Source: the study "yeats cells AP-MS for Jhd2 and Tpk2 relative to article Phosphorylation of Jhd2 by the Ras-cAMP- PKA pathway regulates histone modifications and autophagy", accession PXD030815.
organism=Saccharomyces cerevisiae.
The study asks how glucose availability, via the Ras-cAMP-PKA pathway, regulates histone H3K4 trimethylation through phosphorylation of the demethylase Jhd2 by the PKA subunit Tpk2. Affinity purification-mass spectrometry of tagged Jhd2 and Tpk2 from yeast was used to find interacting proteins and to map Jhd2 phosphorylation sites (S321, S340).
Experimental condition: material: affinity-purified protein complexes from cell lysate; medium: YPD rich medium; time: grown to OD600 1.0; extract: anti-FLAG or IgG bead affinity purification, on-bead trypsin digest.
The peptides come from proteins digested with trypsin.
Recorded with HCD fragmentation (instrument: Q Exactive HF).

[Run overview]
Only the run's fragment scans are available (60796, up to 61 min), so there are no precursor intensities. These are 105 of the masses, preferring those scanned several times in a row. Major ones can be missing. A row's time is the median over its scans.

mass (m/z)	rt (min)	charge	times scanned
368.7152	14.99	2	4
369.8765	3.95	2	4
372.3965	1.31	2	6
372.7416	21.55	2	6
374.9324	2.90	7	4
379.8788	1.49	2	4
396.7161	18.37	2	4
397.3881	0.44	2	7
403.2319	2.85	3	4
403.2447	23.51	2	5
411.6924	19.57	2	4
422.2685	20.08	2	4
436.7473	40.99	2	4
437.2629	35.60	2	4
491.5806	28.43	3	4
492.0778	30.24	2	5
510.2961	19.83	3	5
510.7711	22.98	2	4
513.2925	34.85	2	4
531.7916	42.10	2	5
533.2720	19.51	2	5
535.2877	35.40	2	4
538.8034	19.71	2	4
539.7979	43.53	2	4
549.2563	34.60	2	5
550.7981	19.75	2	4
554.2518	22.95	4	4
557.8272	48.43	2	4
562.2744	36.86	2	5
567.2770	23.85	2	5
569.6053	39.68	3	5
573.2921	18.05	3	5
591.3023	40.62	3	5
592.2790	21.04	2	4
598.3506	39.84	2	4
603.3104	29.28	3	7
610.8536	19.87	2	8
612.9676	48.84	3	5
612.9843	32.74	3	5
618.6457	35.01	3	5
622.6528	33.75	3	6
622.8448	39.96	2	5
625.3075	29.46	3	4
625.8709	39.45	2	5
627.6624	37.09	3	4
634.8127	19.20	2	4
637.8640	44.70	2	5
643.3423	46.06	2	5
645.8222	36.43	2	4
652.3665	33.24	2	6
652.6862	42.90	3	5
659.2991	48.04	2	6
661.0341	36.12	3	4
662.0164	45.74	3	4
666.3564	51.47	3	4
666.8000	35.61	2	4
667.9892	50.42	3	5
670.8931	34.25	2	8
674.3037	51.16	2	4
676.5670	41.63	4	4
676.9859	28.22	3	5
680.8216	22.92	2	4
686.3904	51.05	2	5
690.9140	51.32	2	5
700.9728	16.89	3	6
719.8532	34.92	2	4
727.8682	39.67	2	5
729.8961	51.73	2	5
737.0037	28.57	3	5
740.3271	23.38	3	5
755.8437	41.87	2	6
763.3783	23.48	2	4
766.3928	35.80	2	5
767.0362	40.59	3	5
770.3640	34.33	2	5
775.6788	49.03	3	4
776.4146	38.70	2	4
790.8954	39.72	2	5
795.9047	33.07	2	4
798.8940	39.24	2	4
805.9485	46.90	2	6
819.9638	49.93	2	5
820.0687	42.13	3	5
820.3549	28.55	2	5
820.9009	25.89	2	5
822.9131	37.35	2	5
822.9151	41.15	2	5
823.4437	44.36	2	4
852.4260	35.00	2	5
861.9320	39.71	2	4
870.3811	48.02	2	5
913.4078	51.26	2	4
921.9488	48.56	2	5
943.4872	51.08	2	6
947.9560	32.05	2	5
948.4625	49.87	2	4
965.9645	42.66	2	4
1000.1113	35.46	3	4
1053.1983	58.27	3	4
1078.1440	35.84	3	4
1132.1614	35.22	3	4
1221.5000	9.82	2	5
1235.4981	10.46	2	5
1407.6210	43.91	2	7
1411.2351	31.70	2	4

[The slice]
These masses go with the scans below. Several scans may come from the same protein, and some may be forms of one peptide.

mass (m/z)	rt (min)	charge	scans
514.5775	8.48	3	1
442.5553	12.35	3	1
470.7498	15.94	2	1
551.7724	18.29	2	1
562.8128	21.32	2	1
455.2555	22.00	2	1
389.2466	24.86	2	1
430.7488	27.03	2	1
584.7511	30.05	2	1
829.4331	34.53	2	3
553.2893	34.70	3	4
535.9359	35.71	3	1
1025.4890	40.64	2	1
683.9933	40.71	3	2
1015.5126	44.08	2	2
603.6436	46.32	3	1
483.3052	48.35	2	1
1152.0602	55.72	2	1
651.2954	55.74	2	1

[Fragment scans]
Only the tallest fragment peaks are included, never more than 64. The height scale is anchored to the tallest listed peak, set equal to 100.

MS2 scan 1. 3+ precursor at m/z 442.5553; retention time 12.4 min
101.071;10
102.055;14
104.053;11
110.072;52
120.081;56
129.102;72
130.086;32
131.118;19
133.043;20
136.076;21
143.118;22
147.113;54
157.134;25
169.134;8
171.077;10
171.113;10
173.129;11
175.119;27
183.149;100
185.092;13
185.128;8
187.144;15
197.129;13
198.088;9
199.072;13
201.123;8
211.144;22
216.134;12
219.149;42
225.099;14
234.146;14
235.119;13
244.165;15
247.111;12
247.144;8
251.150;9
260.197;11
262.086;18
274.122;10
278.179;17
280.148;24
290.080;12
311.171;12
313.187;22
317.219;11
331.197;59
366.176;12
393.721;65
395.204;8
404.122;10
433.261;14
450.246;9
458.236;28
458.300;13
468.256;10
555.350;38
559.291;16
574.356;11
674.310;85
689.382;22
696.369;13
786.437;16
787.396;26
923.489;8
Fragment matches:
y1: 147.113
y2: 234.146
y3: 331.197
y4: 468.256
y6: 696.369
y8: 923.489
b2: 274.122
y1-H2O: 129.102
y1-NH3: 130.086
y2-H2O: 216.134
y3-H2O: 313.187
y4-H2O: 450.246
internal DIH: 366.176
internal C(+57.02)EN: 404.122
E immonium: 102.055
H immonium: 110.072
C(cam) immonium: 133.043
Plausible peptides:
1. IC(+57.02)ENLDIHPSK (99%)
From: Ribose-phosphate pyrophosphokinase 5 (PRS5, Q12265)

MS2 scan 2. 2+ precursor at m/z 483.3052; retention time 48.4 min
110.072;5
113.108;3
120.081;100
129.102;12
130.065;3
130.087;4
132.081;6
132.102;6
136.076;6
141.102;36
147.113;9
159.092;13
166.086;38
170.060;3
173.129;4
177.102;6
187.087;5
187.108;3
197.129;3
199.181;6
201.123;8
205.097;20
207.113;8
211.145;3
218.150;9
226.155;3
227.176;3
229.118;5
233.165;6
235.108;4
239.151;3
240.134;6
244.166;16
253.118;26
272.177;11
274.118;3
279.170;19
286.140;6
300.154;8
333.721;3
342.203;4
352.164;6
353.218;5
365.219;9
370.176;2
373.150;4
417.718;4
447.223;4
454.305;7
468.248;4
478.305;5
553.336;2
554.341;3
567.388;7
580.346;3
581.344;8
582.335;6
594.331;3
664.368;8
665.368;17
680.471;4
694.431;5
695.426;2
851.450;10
Fragment matches:
y1: 147.113
y2: 244.166
y4: 454.305
y5: 567.388
y6: 680.471
b3: 286.140
y1-H2O: 129.102
y1-NH3: 130.087
y2-H2O: 226.155
Plausible peptides:
1. GDLLLPLPK (90%)
From: Arginine--tRNA ligase, mitochondrial (MSR1, P38714)

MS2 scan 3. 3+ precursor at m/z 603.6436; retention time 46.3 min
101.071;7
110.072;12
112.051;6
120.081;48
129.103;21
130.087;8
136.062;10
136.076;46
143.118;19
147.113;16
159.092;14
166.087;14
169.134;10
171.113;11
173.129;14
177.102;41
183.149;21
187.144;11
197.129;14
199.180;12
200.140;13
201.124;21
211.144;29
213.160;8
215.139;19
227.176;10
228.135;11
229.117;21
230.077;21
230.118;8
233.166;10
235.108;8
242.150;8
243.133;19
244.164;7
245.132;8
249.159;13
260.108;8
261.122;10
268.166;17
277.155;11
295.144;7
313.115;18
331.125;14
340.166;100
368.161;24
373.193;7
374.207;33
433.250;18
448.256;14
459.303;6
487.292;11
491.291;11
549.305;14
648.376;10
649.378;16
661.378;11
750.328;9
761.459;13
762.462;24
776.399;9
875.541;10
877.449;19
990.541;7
Fragment matches:
y1: 147.113
y4: 448.256
y6: 661.378
y7: 776.399
y8: 877.449
y9: 990.541
y1-H2O: 129.103
y1-NH3: 130.087
y2-NH3: 277.155
a1: 101.071
F immonium: 120.081
Y immonium: 136.076
Plausible peptides:
1. QDIGLEYLTDGRPGFK (90%)
From: Nucleosome assembly protein (NAP1, P25293)

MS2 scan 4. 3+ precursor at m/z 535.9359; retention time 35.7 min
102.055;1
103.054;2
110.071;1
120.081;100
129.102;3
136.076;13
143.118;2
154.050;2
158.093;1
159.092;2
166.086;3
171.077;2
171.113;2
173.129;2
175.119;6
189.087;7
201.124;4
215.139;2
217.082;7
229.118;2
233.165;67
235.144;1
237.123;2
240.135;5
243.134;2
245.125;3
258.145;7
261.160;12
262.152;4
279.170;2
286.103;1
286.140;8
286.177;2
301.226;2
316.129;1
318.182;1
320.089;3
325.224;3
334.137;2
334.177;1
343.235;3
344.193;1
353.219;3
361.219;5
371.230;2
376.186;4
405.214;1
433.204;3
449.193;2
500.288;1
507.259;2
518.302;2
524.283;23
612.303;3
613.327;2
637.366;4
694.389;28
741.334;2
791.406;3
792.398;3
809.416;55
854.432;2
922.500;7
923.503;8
Fragment matches: nothing assigned
Plausible peptides: unknown

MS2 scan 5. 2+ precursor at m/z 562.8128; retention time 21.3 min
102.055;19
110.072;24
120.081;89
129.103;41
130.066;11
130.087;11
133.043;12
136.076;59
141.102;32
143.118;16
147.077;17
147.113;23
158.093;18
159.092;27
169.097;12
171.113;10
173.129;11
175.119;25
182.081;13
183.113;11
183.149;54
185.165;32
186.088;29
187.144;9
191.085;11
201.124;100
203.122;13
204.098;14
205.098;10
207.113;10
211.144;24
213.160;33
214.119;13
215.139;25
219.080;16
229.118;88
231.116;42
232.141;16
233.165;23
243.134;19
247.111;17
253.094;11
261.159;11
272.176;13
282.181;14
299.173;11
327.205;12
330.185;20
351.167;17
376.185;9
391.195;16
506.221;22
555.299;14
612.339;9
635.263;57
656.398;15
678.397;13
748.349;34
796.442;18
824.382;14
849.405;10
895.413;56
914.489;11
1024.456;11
Fragment matches: nothing assigned
Plausible peptides: no reliable match

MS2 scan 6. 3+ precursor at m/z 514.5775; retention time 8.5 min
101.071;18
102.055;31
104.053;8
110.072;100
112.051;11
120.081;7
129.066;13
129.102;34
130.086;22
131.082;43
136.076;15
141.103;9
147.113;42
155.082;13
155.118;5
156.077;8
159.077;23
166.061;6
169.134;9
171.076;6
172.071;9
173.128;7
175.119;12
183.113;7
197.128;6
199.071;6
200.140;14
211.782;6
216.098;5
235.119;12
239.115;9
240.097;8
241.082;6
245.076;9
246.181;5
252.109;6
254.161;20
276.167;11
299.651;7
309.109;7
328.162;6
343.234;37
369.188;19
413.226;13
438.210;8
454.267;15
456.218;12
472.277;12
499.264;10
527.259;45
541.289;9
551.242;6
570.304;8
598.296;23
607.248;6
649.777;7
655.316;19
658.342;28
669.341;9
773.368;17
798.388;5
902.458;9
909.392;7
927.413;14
Fragment matches:
y1: 147.113
y2: 246.181
y3: 343.234
y4: 472.277
y6: 658.342
y7: 773.368
b2: 254.161
b3: 369.188
b4: 456.218
b5: 527.259
b6: 598.296
b6++: 299.651
b7: 655.316
b7++: 328.162
y1-H2O: 129.102
y1-NH3: 130.086
y4-H2O: 454.267
y9-NH3: 927.413
b4-H2O: 438.210
a5: 499.264
E immonium: 102.055
Plausible peptides:
1. RPN(+0.98)SAAGNDGEEPVK (99%)
From: Nucleolar protein 6 (NOP6, Q07623)

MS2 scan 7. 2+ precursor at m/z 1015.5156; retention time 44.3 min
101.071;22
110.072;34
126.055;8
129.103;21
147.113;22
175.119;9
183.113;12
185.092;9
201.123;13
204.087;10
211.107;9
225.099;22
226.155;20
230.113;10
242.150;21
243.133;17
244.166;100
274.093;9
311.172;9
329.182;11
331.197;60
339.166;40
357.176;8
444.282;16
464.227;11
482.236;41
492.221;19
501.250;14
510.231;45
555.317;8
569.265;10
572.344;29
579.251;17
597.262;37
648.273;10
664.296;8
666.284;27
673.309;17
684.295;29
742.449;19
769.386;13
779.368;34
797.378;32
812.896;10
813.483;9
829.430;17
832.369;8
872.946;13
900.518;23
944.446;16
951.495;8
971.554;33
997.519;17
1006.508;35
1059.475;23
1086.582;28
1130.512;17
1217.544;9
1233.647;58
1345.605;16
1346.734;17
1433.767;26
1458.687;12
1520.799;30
Fragment matches:
y1: 147.113
y2: 244.166
y3: 331.197
y4: 444.282
y5: 572.344
y7: 742.449
y8: 813.483
y9: 900.518
y10: 971.554
y11: 1086.582
y12: 1233.647
y13: 1346.734
y14: 1433.767
y15: 1520.799
y16++: 829.430
y17++: 872.946
b5: 510.231
b6: 597.262
b7: 684.295
b8: 797.378
b9: 944.446
b10: 1059.475
b11: 1130.512
b12: 1217.544
b14: 1345.605
b14++: 673.309
b15: 1458.687
y1-H2O: 129.103
y2-H2O: 226.155
y5-NH3: 555.317
b5-H2O: 492.221
b6-H2O: 579.251
b7-H2O: 666.284
b8-H2O: 779.368
b14-H2O++: 664.296
a5: 482.236
a6: 569.265
a8: 769.386
p-H2O++: 1006.508
internal SI-H2O: 183.113
internal SP: 185.092
internal SI: 201.123
internal SH: 225.099
internal ASA: 230.113
internal IQ: 242.150
internal QLS-H2O: 311.172
internal QLS: 329.182
Q immonium: 101.071
H immonium: 110.072
Plausible peptides:
1. LGDSHSSIFDASAGIQLSPK (99%)
From: Glyceraldehyde-3-phosphate dehydrogenase 3 (TDH3, P00359)

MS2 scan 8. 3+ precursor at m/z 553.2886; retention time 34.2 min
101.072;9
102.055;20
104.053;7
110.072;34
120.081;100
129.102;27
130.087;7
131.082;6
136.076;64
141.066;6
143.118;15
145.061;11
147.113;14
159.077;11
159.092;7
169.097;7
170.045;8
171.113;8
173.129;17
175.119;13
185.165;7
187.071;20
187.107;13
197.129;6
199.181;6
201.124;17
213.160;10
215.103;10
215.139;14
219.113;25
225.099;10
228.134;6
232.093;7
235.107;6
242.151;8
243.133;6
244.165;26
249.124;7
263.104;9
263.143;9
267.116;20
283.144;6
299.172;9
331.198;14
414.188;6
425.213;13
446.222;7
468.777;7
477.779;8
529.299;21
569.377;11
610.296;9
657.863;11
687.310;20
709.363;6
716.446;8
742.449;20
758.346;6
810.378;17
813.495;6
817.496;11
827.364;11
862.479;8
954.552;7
Compared with scan 7, the neutral mass is about 372.17 Da lighter. The peaks in common include that scan's y1, y2, y3 and y7. Shifted by that mass: that scan's b8 to 425.213 (b4 here), b10 to 687.310 (b6 here), b11 to 758.346 (b7 here).
Fragment matches:
y1: 147.113
y2: 244.165
y3: 331.198
y7: 742.449
b2: 225.099
b4: 425.213
b6: 687.310
b7: 758.346
y1-H2O: 129.102
y1-NH3: 130.087
b8-H2O: 827.364
b8-H2O++: 414.188
internal AGI: 242.151
internal GIQ: 299.172
Q immonium: 101.072
H immonium: 110.072
F immonium: 120.081
Plausible peptides:
1. HSSIFDASAGIQLSPK (99%)
From: Glyceraldehyde-3-phosphate dehydrogenase 3 (TDH3, P00359)

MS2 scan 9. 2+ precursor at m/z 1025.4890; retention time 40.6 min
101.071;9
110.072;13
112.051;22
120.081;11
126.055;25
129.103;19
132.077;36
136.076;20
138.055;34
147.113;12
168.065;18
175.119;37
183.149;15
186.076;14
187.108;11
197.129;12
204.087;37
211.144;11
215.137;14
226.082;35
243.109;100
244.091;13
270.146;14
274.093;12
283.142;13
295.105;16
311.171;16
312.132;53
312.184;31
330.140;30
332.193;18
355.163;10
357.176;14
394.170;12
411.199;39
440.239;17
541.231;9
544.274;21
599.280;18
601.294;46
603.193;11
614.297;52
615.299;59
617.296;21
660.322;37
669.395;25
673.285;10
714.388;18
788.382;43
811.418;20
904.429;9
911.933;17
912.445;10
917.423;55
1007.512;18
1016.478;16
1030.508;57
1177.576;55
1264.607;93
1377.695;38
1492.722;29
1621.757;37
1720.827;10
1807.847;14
Fragment matches:
y1: 175.119
y3: 440.239
y5: 660.322
y6: 788.382
y7: 917.423
y8: 1030.508
y9: 1177.576
y10: 1264.607
y11: 1377.695
y12: 1492.722
y13: 1621.757
y14: 1720.827
y15: 1807.847
y15++: 904.429
b2: 243.109
b3: 330.140
b6: 673.285
b2-NH3: 226.082
b3-H2O: 312.132
b4-H2O: 411.199
b5-NH3: 541.231
p-H2O++: 1016.478
internal SV: 187.108
Q immonium: 101.071
H immonium: 110.072
F immonium: 120.081
Y immonium: 136.076
Plausible peptides:
1. NQSVEDLSFLEQGYQHR (99%)
From: V-type proton ATPase subunit a, Golgi isoform (STV1, P37296)

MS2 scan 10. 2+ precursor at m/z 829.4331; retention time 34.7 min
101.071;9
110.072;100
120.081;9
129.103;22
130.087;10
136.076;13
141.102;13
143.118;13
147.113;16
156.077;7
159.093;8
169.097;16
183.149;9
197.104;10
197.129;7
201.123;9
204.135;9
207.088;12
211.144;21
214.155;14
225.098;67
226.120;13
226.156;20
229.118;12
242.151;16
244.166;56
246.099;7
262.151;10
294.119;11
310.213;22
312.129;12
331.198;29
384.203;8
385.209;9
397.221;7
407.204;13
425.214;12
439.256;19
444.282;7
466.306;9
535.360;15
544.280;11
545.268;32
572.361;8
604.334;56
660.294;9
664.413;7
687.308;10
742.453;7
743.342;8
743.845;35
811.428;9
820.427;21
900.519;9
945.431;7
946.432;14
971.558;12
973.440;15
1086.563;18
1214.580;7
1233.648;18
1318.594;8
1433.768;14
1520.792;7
Same neutral mass as scan 8, at another charge. Shared peaks include scan 8's b2, b4, b6, y1, y2, y3 and y7.
Fragment matches:
y1: 147.113
y2: 244.166
y3: 331.198
y4: 444.282
y7: 742.453
y9: 900.519
y10: 971.558
y11: 1086.563
y12: 1233.648
y14: 1433.768
y15: 1520.792
b2: 225.098
b3: 312.129
b4: 425.214
b6: 687.308
b10: 973.440
b12: 1214.580
y1-H2O: 129.103
y1-NH3: 130.087
y2-H2O: 226.156
b2-H2O: 207.088
b3-H2O: 294.119
b4-H2O: 407.204
a2: 197.104
a4: 397.221
p-H2O++: 820.427
internal SI: 201.123
internal IQ-CO: 214.155
internal IQ: 242.151
Q immonium: 101.071
H immonium: 110.072
F immonium: 120.081
Plausible peptides:
1. HSSIFDASAGIQLSPK (99%)
From: Glyceraldehyde-3-phosphate dehydrogenase 3 (TDH3, P00359)

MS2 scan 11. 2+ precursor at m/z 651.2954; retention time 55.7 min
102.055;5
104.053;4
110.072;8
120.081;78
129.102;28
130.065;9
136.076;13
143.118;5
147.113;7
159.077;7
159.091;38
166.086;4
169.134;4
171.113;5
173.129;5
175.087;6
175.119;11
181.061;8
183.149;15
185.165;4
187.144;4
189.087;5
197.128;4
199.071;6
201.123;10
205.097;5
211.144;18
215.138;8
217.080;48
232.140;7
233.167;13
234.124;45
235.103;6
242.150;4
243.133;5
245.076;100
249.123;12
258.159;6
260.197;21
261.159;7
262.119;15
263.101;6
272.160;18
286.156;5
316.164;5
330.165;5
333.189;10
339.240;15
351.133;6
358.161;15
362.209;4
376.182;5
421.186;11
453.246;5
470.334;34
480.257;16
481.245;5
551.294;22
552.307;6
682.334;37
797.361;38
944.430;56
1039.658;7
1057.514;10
Fragment matches:
y1: 175.119
y2: 232.140
y3: 333.189
y4: 480.257
y5: 551.294
y6: 682.334
y7: 797.361
y8: 944.430
y9: 1057.514
b2: 245.076
b3: 358.161
y3-NH3: 316.164
a2: 217.080
a3: 330.165
internal TG: 159.077
internal EI-CO: 215.138
internal IF-CO: 233.167
internal EI: 243.133
internal FT: 249.123
internal IF: 261.159
internal FD: 263.101
E immonium: 102.055
M immonium: 104.053
F immonium: 120.081
Plausible peptides:
1. DEIFDMAFTGR (99%)
From: V-type proton ATPase subunit a, Golgi isoform (STV1, P37296)

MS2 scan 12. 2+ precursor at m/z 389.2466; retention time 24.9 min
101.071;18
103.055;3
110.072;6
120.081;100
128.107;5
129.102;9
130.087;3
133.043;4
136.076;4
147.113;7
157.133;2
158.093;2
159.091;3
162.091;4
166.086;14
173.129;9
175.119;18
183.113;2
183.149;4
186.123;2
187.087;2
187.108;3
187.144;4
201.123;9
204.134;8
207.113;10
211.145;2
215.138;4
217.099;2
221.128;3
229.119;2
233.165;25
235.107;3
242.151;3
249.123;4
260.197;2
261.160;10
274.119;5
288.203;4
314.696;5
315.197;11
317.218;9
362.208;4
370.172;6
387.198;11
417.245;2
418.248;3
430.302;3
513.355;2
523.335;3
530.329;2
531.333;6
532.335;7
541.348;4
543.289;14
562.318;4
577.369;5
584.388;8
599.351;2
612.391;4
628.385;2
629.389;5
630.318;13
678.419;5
Fragment matches:
y1: 147.113
y2: 204.134
y3: 317.218
y4: 430.302
y5: 577.369
y6: 678.419
b2: 201.123
y1-H2O: 129.102
y1-NH3: 130.087
y2-H2O: 186.123
y2-NH3: 187.108
b2-H2O: 183.113
a2: 173.129
internal TFL: 362.208
F immonium: 120.081
Plausible peptides:
1. VTFLLGK (95%)
From: V-type proton ATPase subunit a, Golgi isoform (STV1, P37296)

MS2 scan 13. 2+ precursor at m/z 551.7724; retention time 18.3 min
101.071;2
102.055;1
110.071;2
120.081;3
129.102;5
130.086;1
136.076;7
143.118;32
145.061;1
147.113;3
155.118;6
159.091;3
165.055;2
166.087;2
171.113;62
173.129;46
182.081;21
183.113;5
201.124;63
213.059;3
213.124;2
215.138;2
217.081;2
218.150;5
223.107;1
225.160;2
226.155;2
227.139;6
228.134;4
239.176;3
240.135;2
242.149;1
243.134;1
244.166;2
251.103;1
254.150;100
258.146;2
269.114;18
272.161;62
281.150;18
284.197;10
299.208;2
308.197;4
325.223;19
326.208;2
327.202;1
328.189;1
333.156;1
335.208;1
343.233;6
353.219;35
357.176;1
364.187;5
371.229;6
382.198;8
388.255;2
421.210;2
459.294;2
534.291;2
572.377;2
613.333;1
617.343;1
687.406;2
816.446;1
Fragment matches: nothing assigned
Plausible peptides: no reliable match

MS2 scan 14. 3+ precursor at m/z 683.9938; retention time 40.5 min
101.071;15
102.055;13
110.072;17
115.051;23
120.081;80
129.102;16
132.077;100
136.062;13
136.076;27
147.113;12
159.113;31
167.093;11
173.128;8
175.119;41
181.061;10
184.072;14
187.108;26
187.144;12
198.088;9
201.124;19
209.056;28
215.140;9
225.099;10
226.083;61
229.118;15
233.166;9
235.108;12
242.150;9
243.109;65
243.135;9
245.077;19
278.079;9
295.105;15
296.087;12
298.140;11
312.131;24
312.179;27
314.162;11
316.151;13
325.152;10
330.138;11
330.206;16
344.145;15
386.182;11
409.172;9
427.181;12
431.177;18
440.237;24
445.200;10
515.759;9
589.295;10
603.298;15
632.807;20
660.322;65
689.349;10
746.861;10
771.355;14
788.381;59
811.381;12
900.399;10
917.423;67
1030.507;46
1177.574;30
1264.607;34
The same neutral mass as scan 9, in a different charge state and at about the same time. Shared peaks include that scan's y1, y3, y5, y6, y7, y8, y9 and y10.
Fragment matches:
y1: 175.119
y2: 312.179
y3: 440.237
y4: 603.298
y5: 660.322
y6: 788.381
y7: 917.423
y8: 1030.507
y8++: 515.759
y9: 1177.574
y9++: 589.295
y10: 1264.607
y10++: 632.807
y11++: 689.349
y12++: 746.861
y13++: 811.381
b2: 243.109
b3: 330.138
y6-NH3: 771.355
y6-NH3++: 386.182
y7-NH3: 900.399
b2-H2O: 225.099
b2-NH3: 226.083
b3-H2O: 312.131
internal SV-CO: 159.113
internal LS-CO: 173.128
internal SV: 187.108
internal LS: 201.124
internal LE-CO: 215.140
internal VE: 229.118
internal SF: 235.108
internal LE: 243.135
internal ED: 245.077
internal SVE-H2O: 298.140
internal SVE: 316.151
internal VED: 344.145
internal SVED: 431.177
Q immonium: 101.071
E immonium: 102.055
H immonium: 110.072
F immonium: 120.081
Y immonium: 136.076
Plausible peptides:
1. NQSVEDLSFLEQGYQHR (99%)
From: V-type proton ATPase subunit a, Golgi isoform (STV1, P37296)

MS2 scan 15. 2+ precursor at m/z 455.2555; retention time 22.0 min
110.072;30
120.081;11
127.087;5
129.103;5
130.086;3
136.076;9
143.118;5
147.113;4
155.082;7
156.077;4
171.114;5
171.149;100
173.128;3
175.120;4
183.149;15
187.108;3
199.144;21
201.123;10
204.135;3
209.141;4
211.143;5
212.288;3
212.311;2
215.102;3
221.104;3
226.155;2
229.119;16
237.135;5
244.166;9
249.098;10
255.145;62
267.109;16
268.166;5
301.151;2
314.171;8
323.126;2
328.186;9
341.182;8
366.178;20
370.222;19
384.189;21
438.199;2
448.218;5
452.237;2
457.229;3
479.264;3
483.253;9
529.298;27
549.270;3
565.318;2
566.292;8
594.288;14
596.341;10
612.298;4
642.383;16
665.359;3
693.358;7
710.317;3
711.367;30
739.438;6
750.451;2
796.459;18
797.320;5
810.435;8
Fragment matches:
y2: 255.145
y3: 384.189
y4: 483.253
y5: 596.341
y6: 711.367
y7: 810.435
b2: 199.144
b3: 314.171
y2-H2O: 237.135
y3-H2O: 366.178
y6-H2O: 693.358
a2: 171.149
internal VD-CO: 187.108
internal DL-CO: 201.123
internal VD: 215.102
internal DL: 229.119
internal EH-H2O: 249.098
internal EH: 267.109
internal VDL: 328.186
internal DLVE: 457.229
internal LVEH: 479.264
H immonium: 110.072
Plausible peptides:
1. VVDLVEHV (99%)
From: Glyceraldehyde-3-phosphate dehydrogenase 3 (TDH3, P00359) (or a close relative)

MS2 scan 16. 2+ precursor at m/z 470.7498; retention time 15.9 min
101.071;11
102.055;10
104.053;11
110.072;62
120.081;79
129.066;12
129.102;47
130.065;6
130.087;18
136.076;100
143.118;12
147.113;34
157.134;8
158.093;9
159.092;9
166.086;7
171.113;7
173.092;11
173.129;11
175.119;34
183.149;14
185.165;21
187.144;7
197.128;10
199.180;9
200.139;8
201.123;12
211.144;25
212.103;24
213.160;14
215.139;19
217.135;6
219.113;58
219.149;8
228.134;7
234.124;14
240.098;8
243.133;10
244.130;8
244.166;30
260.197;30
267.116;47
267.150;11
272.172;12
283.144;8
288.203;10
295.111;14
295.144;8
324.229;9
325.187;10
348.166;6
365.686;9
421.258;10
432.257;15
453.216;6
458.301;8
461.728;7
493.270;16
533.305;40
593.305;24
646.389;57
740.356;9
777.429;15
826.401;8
Fragment matches:
y1: 175.119
y2: 288.203
y4: 432.257
y5: 533.305
y6: 646.389
y7: 777.429
b2: 295.111
y1-NH3: 158.093
a2: 267.116
M immonium: 104.053
Y immonium: 136.076
Plausible peptides:
1. YMITGSIR (99%)
From: V-type proton ATPase subunit a, Golgi isoform (STV1, P37296)

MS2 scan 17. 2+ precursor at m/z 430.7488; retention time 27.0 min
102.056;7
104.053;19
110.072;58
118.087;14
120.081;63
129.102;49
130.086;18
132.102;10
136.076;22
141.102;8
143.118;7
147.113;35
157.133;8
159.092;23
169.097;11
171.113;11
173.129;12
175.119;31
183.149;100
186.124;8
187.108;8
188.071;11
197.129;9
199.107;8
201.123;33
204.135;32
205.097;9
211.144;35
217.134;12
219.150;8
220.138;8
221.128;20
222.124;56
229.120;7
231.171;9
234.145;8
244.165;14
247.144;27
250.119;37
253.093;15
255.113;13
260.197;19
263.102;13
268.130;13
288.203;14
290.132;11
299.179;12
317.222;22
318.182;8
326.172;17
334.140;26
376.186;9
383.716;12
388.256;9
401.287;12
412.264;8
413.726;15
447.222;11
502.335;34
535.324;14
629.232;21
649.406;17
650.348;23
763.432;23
Fragment matches:
y1: 147.113
y2: 204.135
y3: 317.222
y4: 388.256
y5: 535.324
y6: 650.348
y7: 763.432
b2: 211.144
b3: 326.172
y1-H2O: 129.102
y1-NH3: 130.086
y2-H2O: 186.124
y2-NH3: 187.108
a2: 183.149
internal DFA: 334.140
internal LDF: 376.186
internal LDFA: 447.222
F immonium: 120.081
Plausible peptides:
1. PLDFALGK (99%)
From: Ferrochelatase, mitochondrial (HEM15, P16622)

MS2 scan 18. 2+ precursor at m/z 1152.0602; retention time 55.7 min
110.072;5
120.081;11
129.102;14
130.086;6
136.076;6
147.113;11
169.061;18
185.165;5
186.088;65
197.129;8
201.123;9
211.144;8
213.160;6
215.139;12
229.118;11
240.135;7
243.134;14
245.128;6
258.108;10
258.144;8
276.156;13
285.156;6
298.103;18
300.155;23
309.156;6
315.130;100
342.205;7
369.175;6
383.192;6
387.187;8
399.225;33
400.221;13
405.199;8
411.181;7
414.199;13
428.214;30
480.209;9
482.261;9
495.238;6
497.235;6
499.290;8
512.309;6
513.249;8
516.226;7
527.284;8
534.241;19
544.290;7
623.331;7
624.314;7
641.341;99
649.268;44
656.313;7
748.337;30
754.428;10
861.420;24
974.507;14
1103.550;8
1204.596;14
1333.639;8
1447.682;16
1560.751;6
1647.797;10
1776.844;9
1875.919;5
Fragment matches:
y1: 147.113
y2: 276.156
y3: 405.199
y4: 534.241
y5: 649.268
y6: 748.337
y7: 861.420
y8: 974.507
y9: 1103.550
y10: 1204.596
y11: 1333.639
y12: 1447.682
y14: 1647.797
y15: 1776.844
y16: 1875.919
b2: 186.088
b3: 315.130
b4: 428.214
b5: 527.284
y1-H2O: 129.102
y1-NH3: 130.086
y2-H2O: 258.144
y3-H2O: 387.187
y4-H2O: 516.226
b2-NH3: 169.061
b3-NH3: 298.103
a4: 400.221
a5: 499.290
internal IV-CO: 185.165
internal SL: 201.123
internal IV: 213.160
internal EI-CO: 215.139
internal VE: 229.118
internal EI: 243.134
internal QE: 258.108
internal EIV: 342.205
Plausible peptides:
1. GQEIVESLNETELLVDEEEK (99%)
From: Nucleosome assembly protein (NAP1, P25293)

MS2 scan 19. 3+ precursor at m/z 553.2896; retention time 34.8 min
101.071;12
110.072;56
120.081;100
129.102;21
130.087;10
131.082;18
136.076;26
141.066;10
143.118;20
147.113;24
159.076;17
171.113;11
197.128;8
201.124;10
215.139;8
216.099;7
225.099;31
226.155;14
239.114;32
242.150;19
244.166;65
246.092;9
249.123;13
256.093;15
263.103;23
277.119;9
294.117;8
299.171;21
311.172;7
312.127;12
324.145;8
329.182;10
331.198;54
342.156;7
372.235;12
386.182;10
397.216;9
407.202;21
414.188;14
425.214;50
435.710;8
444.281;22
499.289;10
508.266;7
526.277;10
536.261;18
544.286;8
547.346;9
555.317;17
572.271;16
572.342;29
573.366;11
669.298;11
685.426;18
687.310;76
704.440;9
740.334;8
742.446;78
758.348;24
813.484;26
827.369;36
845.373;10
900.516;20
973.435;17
The same precursor as scan 8. Recurring here: that scan's b2, b4, b6, b7, y1, y2, y3 and y7.
Fragment matches:
y1: 147.113
y2: 244.166
y3: 331.198
y4: 444.281
y5: 572.342
y6: 685.426
y7: 742.446
y8: 813.484
y9: 900.516
b2: 225.099
b3: 312.127
b4: 425.214
b6: 687.310
b7: 758.348
b8: 845.373
b10: 973.435
y1-H2O: 129.102
y1-NH3: 130.087
y2-H2O: 226.155
y5-NH3: 555.317
b3-H2O: 294.117
b4-H2O: 407.202
b6-H2O: 669.298
b7-H2O: 740.334
b8-H2O: 827.369
b8-H2O++: 414.188
a4: 397.216
internal AS-CO: 131.082
internal AS-H2O: 141.066
internal GI-CO: 143.118
internal AS: 159.076
internal GI: 171.113
internal SI: 201.124
internal SAG: 216.099
internal IQ: 242.150
internal FD: 263.103
internal GIQ: 299.171
internal QLS-H2O: 311.172
internal QLS: 329.182
Q immonium: 101.071
H immonium: 110.072
F immonium: 120.081
Plausible peptides:
1. HSSIFDASAGIQLSPK (99%)
From: Glyceraldehyde-3-phosphate dehydrogenase 3 (TDH3, P00359)

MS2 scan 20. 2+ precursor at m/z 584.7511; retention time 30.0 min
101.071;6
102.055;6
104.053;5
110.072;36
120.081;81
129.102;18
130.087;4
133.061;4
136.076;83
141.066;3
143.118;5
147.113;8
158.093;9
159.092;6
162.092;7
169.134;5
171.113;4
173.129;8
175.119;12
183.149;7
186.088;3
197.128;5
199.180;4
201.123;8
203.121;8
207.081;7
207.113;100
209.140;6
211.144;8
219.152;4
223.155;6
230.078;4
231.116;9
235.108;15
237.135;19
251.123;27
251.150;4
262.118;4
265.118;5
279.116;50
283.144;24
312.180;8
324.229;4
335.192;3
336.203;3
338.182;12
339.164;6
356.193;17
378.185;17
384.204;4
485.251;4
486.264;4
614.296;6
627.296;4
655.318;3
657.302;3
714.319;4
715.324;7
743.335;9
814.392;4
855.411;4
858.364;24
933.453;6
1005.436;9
Fragment matches:
y1: 175.119
y2: 338.182
y4: 614.296
y5: 743.335
y6: 858.364
y7: 1005.436
y1-NH3: 158.093
a2: 283.144
E immonium: 102.055
F immonium: 120.081
Y immonium: 136.076
Plausible peptides:
1. YFDEFEYR (99%)
From: Vitamin H transporter (VHT1, P53241)

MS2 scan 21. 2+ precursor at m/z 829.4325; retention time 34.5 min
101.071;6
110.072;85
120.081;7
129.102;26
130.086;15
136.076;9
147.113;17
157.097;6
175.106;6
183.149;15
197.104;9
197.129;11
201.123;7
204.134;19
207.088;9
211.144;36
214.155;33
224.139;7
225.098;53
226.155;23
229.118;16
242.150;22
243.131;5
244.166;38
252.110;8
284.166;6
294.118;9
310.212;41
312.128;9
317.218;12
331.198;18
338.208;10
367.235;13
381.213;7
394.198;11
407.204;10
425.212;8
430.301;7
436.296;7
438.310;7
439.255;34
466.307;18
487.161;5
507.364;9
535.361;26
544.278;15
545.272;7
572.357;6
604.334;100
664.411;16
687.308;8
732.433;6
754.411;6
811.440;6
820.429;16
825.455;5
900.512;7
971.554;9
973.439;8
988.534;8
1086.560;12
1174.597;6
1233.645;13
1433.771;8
Same precursor as scan 10 and at about the same time. Shared peaks include scan 10's b10, y1, y2, y3, y9, y10, y12 and y14.
Fragment matches:
y1: 147.113
y2: 244.166
y3: 331.198
y9: 900.512
y10: 971.554
y12: 1233.645
y14: 1433.771
b2: 225.098
b3: 312.128
b4: 425.212
b6: 687.308
b10: 973.439
y1-H2O: 129.102
y1-NH3: 130.086
y2-H2O: 226.155
b2-H2O: 207.088
b3-H2O: 294.118
b4-H2O: 407.204
a2: 197.104
p-H2O++: 820.429
internal AGI: 242.150
Q immonium: 101.071
H immonium: 110.072
F immonium: 120.081
Plausible peptides:
1. HSSIFDASAGIQLSPK (99%)
From: Glyceraldehyde-3-phosphate dehydrogenase 3 (TDH3, P00359)

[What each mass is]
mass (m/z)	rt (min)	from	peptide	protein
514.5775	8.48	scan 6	RPN(+0.98)SAAGNDGEEPVK	NOP6
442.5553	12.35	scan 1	IC(+57.02)ENLDIHPSK	PRS5
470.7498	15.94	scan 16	YMITGSIR	STV1
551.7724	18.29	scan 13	unlabelled	-
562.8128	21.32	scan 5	unlabelled	-
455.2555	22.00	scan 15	VVDLVEHV	TDH3 (or a close relative)
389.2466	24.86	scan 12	VTFLLGK	STV1
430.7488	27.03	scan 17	PLDFALGK	HEM15
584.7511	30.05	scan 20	YFDEFEYR	VHT1
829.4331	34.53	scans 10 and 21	HSSIFDASAGIQLSPK	TDH3
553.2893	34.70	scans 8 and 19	HSSIFDASAGIQLSPK	TDH3
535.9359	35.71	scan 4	unlabelled	-
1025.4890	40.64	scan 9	NQSVEDLSFLEQGYQHR	STV1
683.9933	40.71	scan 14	NQSVEDLSFLEQGYQHR	STV1
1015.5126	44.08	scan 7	LGDSHSSIFDASAGIQLSPK	TDH3
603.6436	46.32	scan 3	QDIGLEYLTDGRPGFK	NAP1
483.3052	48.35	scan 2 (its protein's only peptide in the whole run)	GDLLLPLPK	MSR1 (rests on one peptide)
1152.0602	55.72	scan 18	GQEIVESLNETELLVDEEEK	NAP1
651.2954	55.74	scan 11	DEIFDMAFTGR	STV1

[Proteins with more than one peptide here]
- Scans 3 and 18: 2 peptides of Nucleosome assembly protein (NAP1, P25293). These scans cover residues 153-172 and 215-230 of its 417 residues.
- Scans 7, 8, 10, 15, 19 and 21: 3 peptides of Glyceraldehyde-3-phosphate dehydrogenase 3 (TDH3, P00359). These scans cover residues 285-304 and 322-329 of its 332 residues. 1 of the peptides could also come from a close relative.
- Scans 9, 11, 12, 14 and 16: 4 peptides of V-type proton ATPase subunit a, Golgi isoform (STV1, P37296). These scans cover residues 28-34, 221-245 and 498-508 of its 890 residues.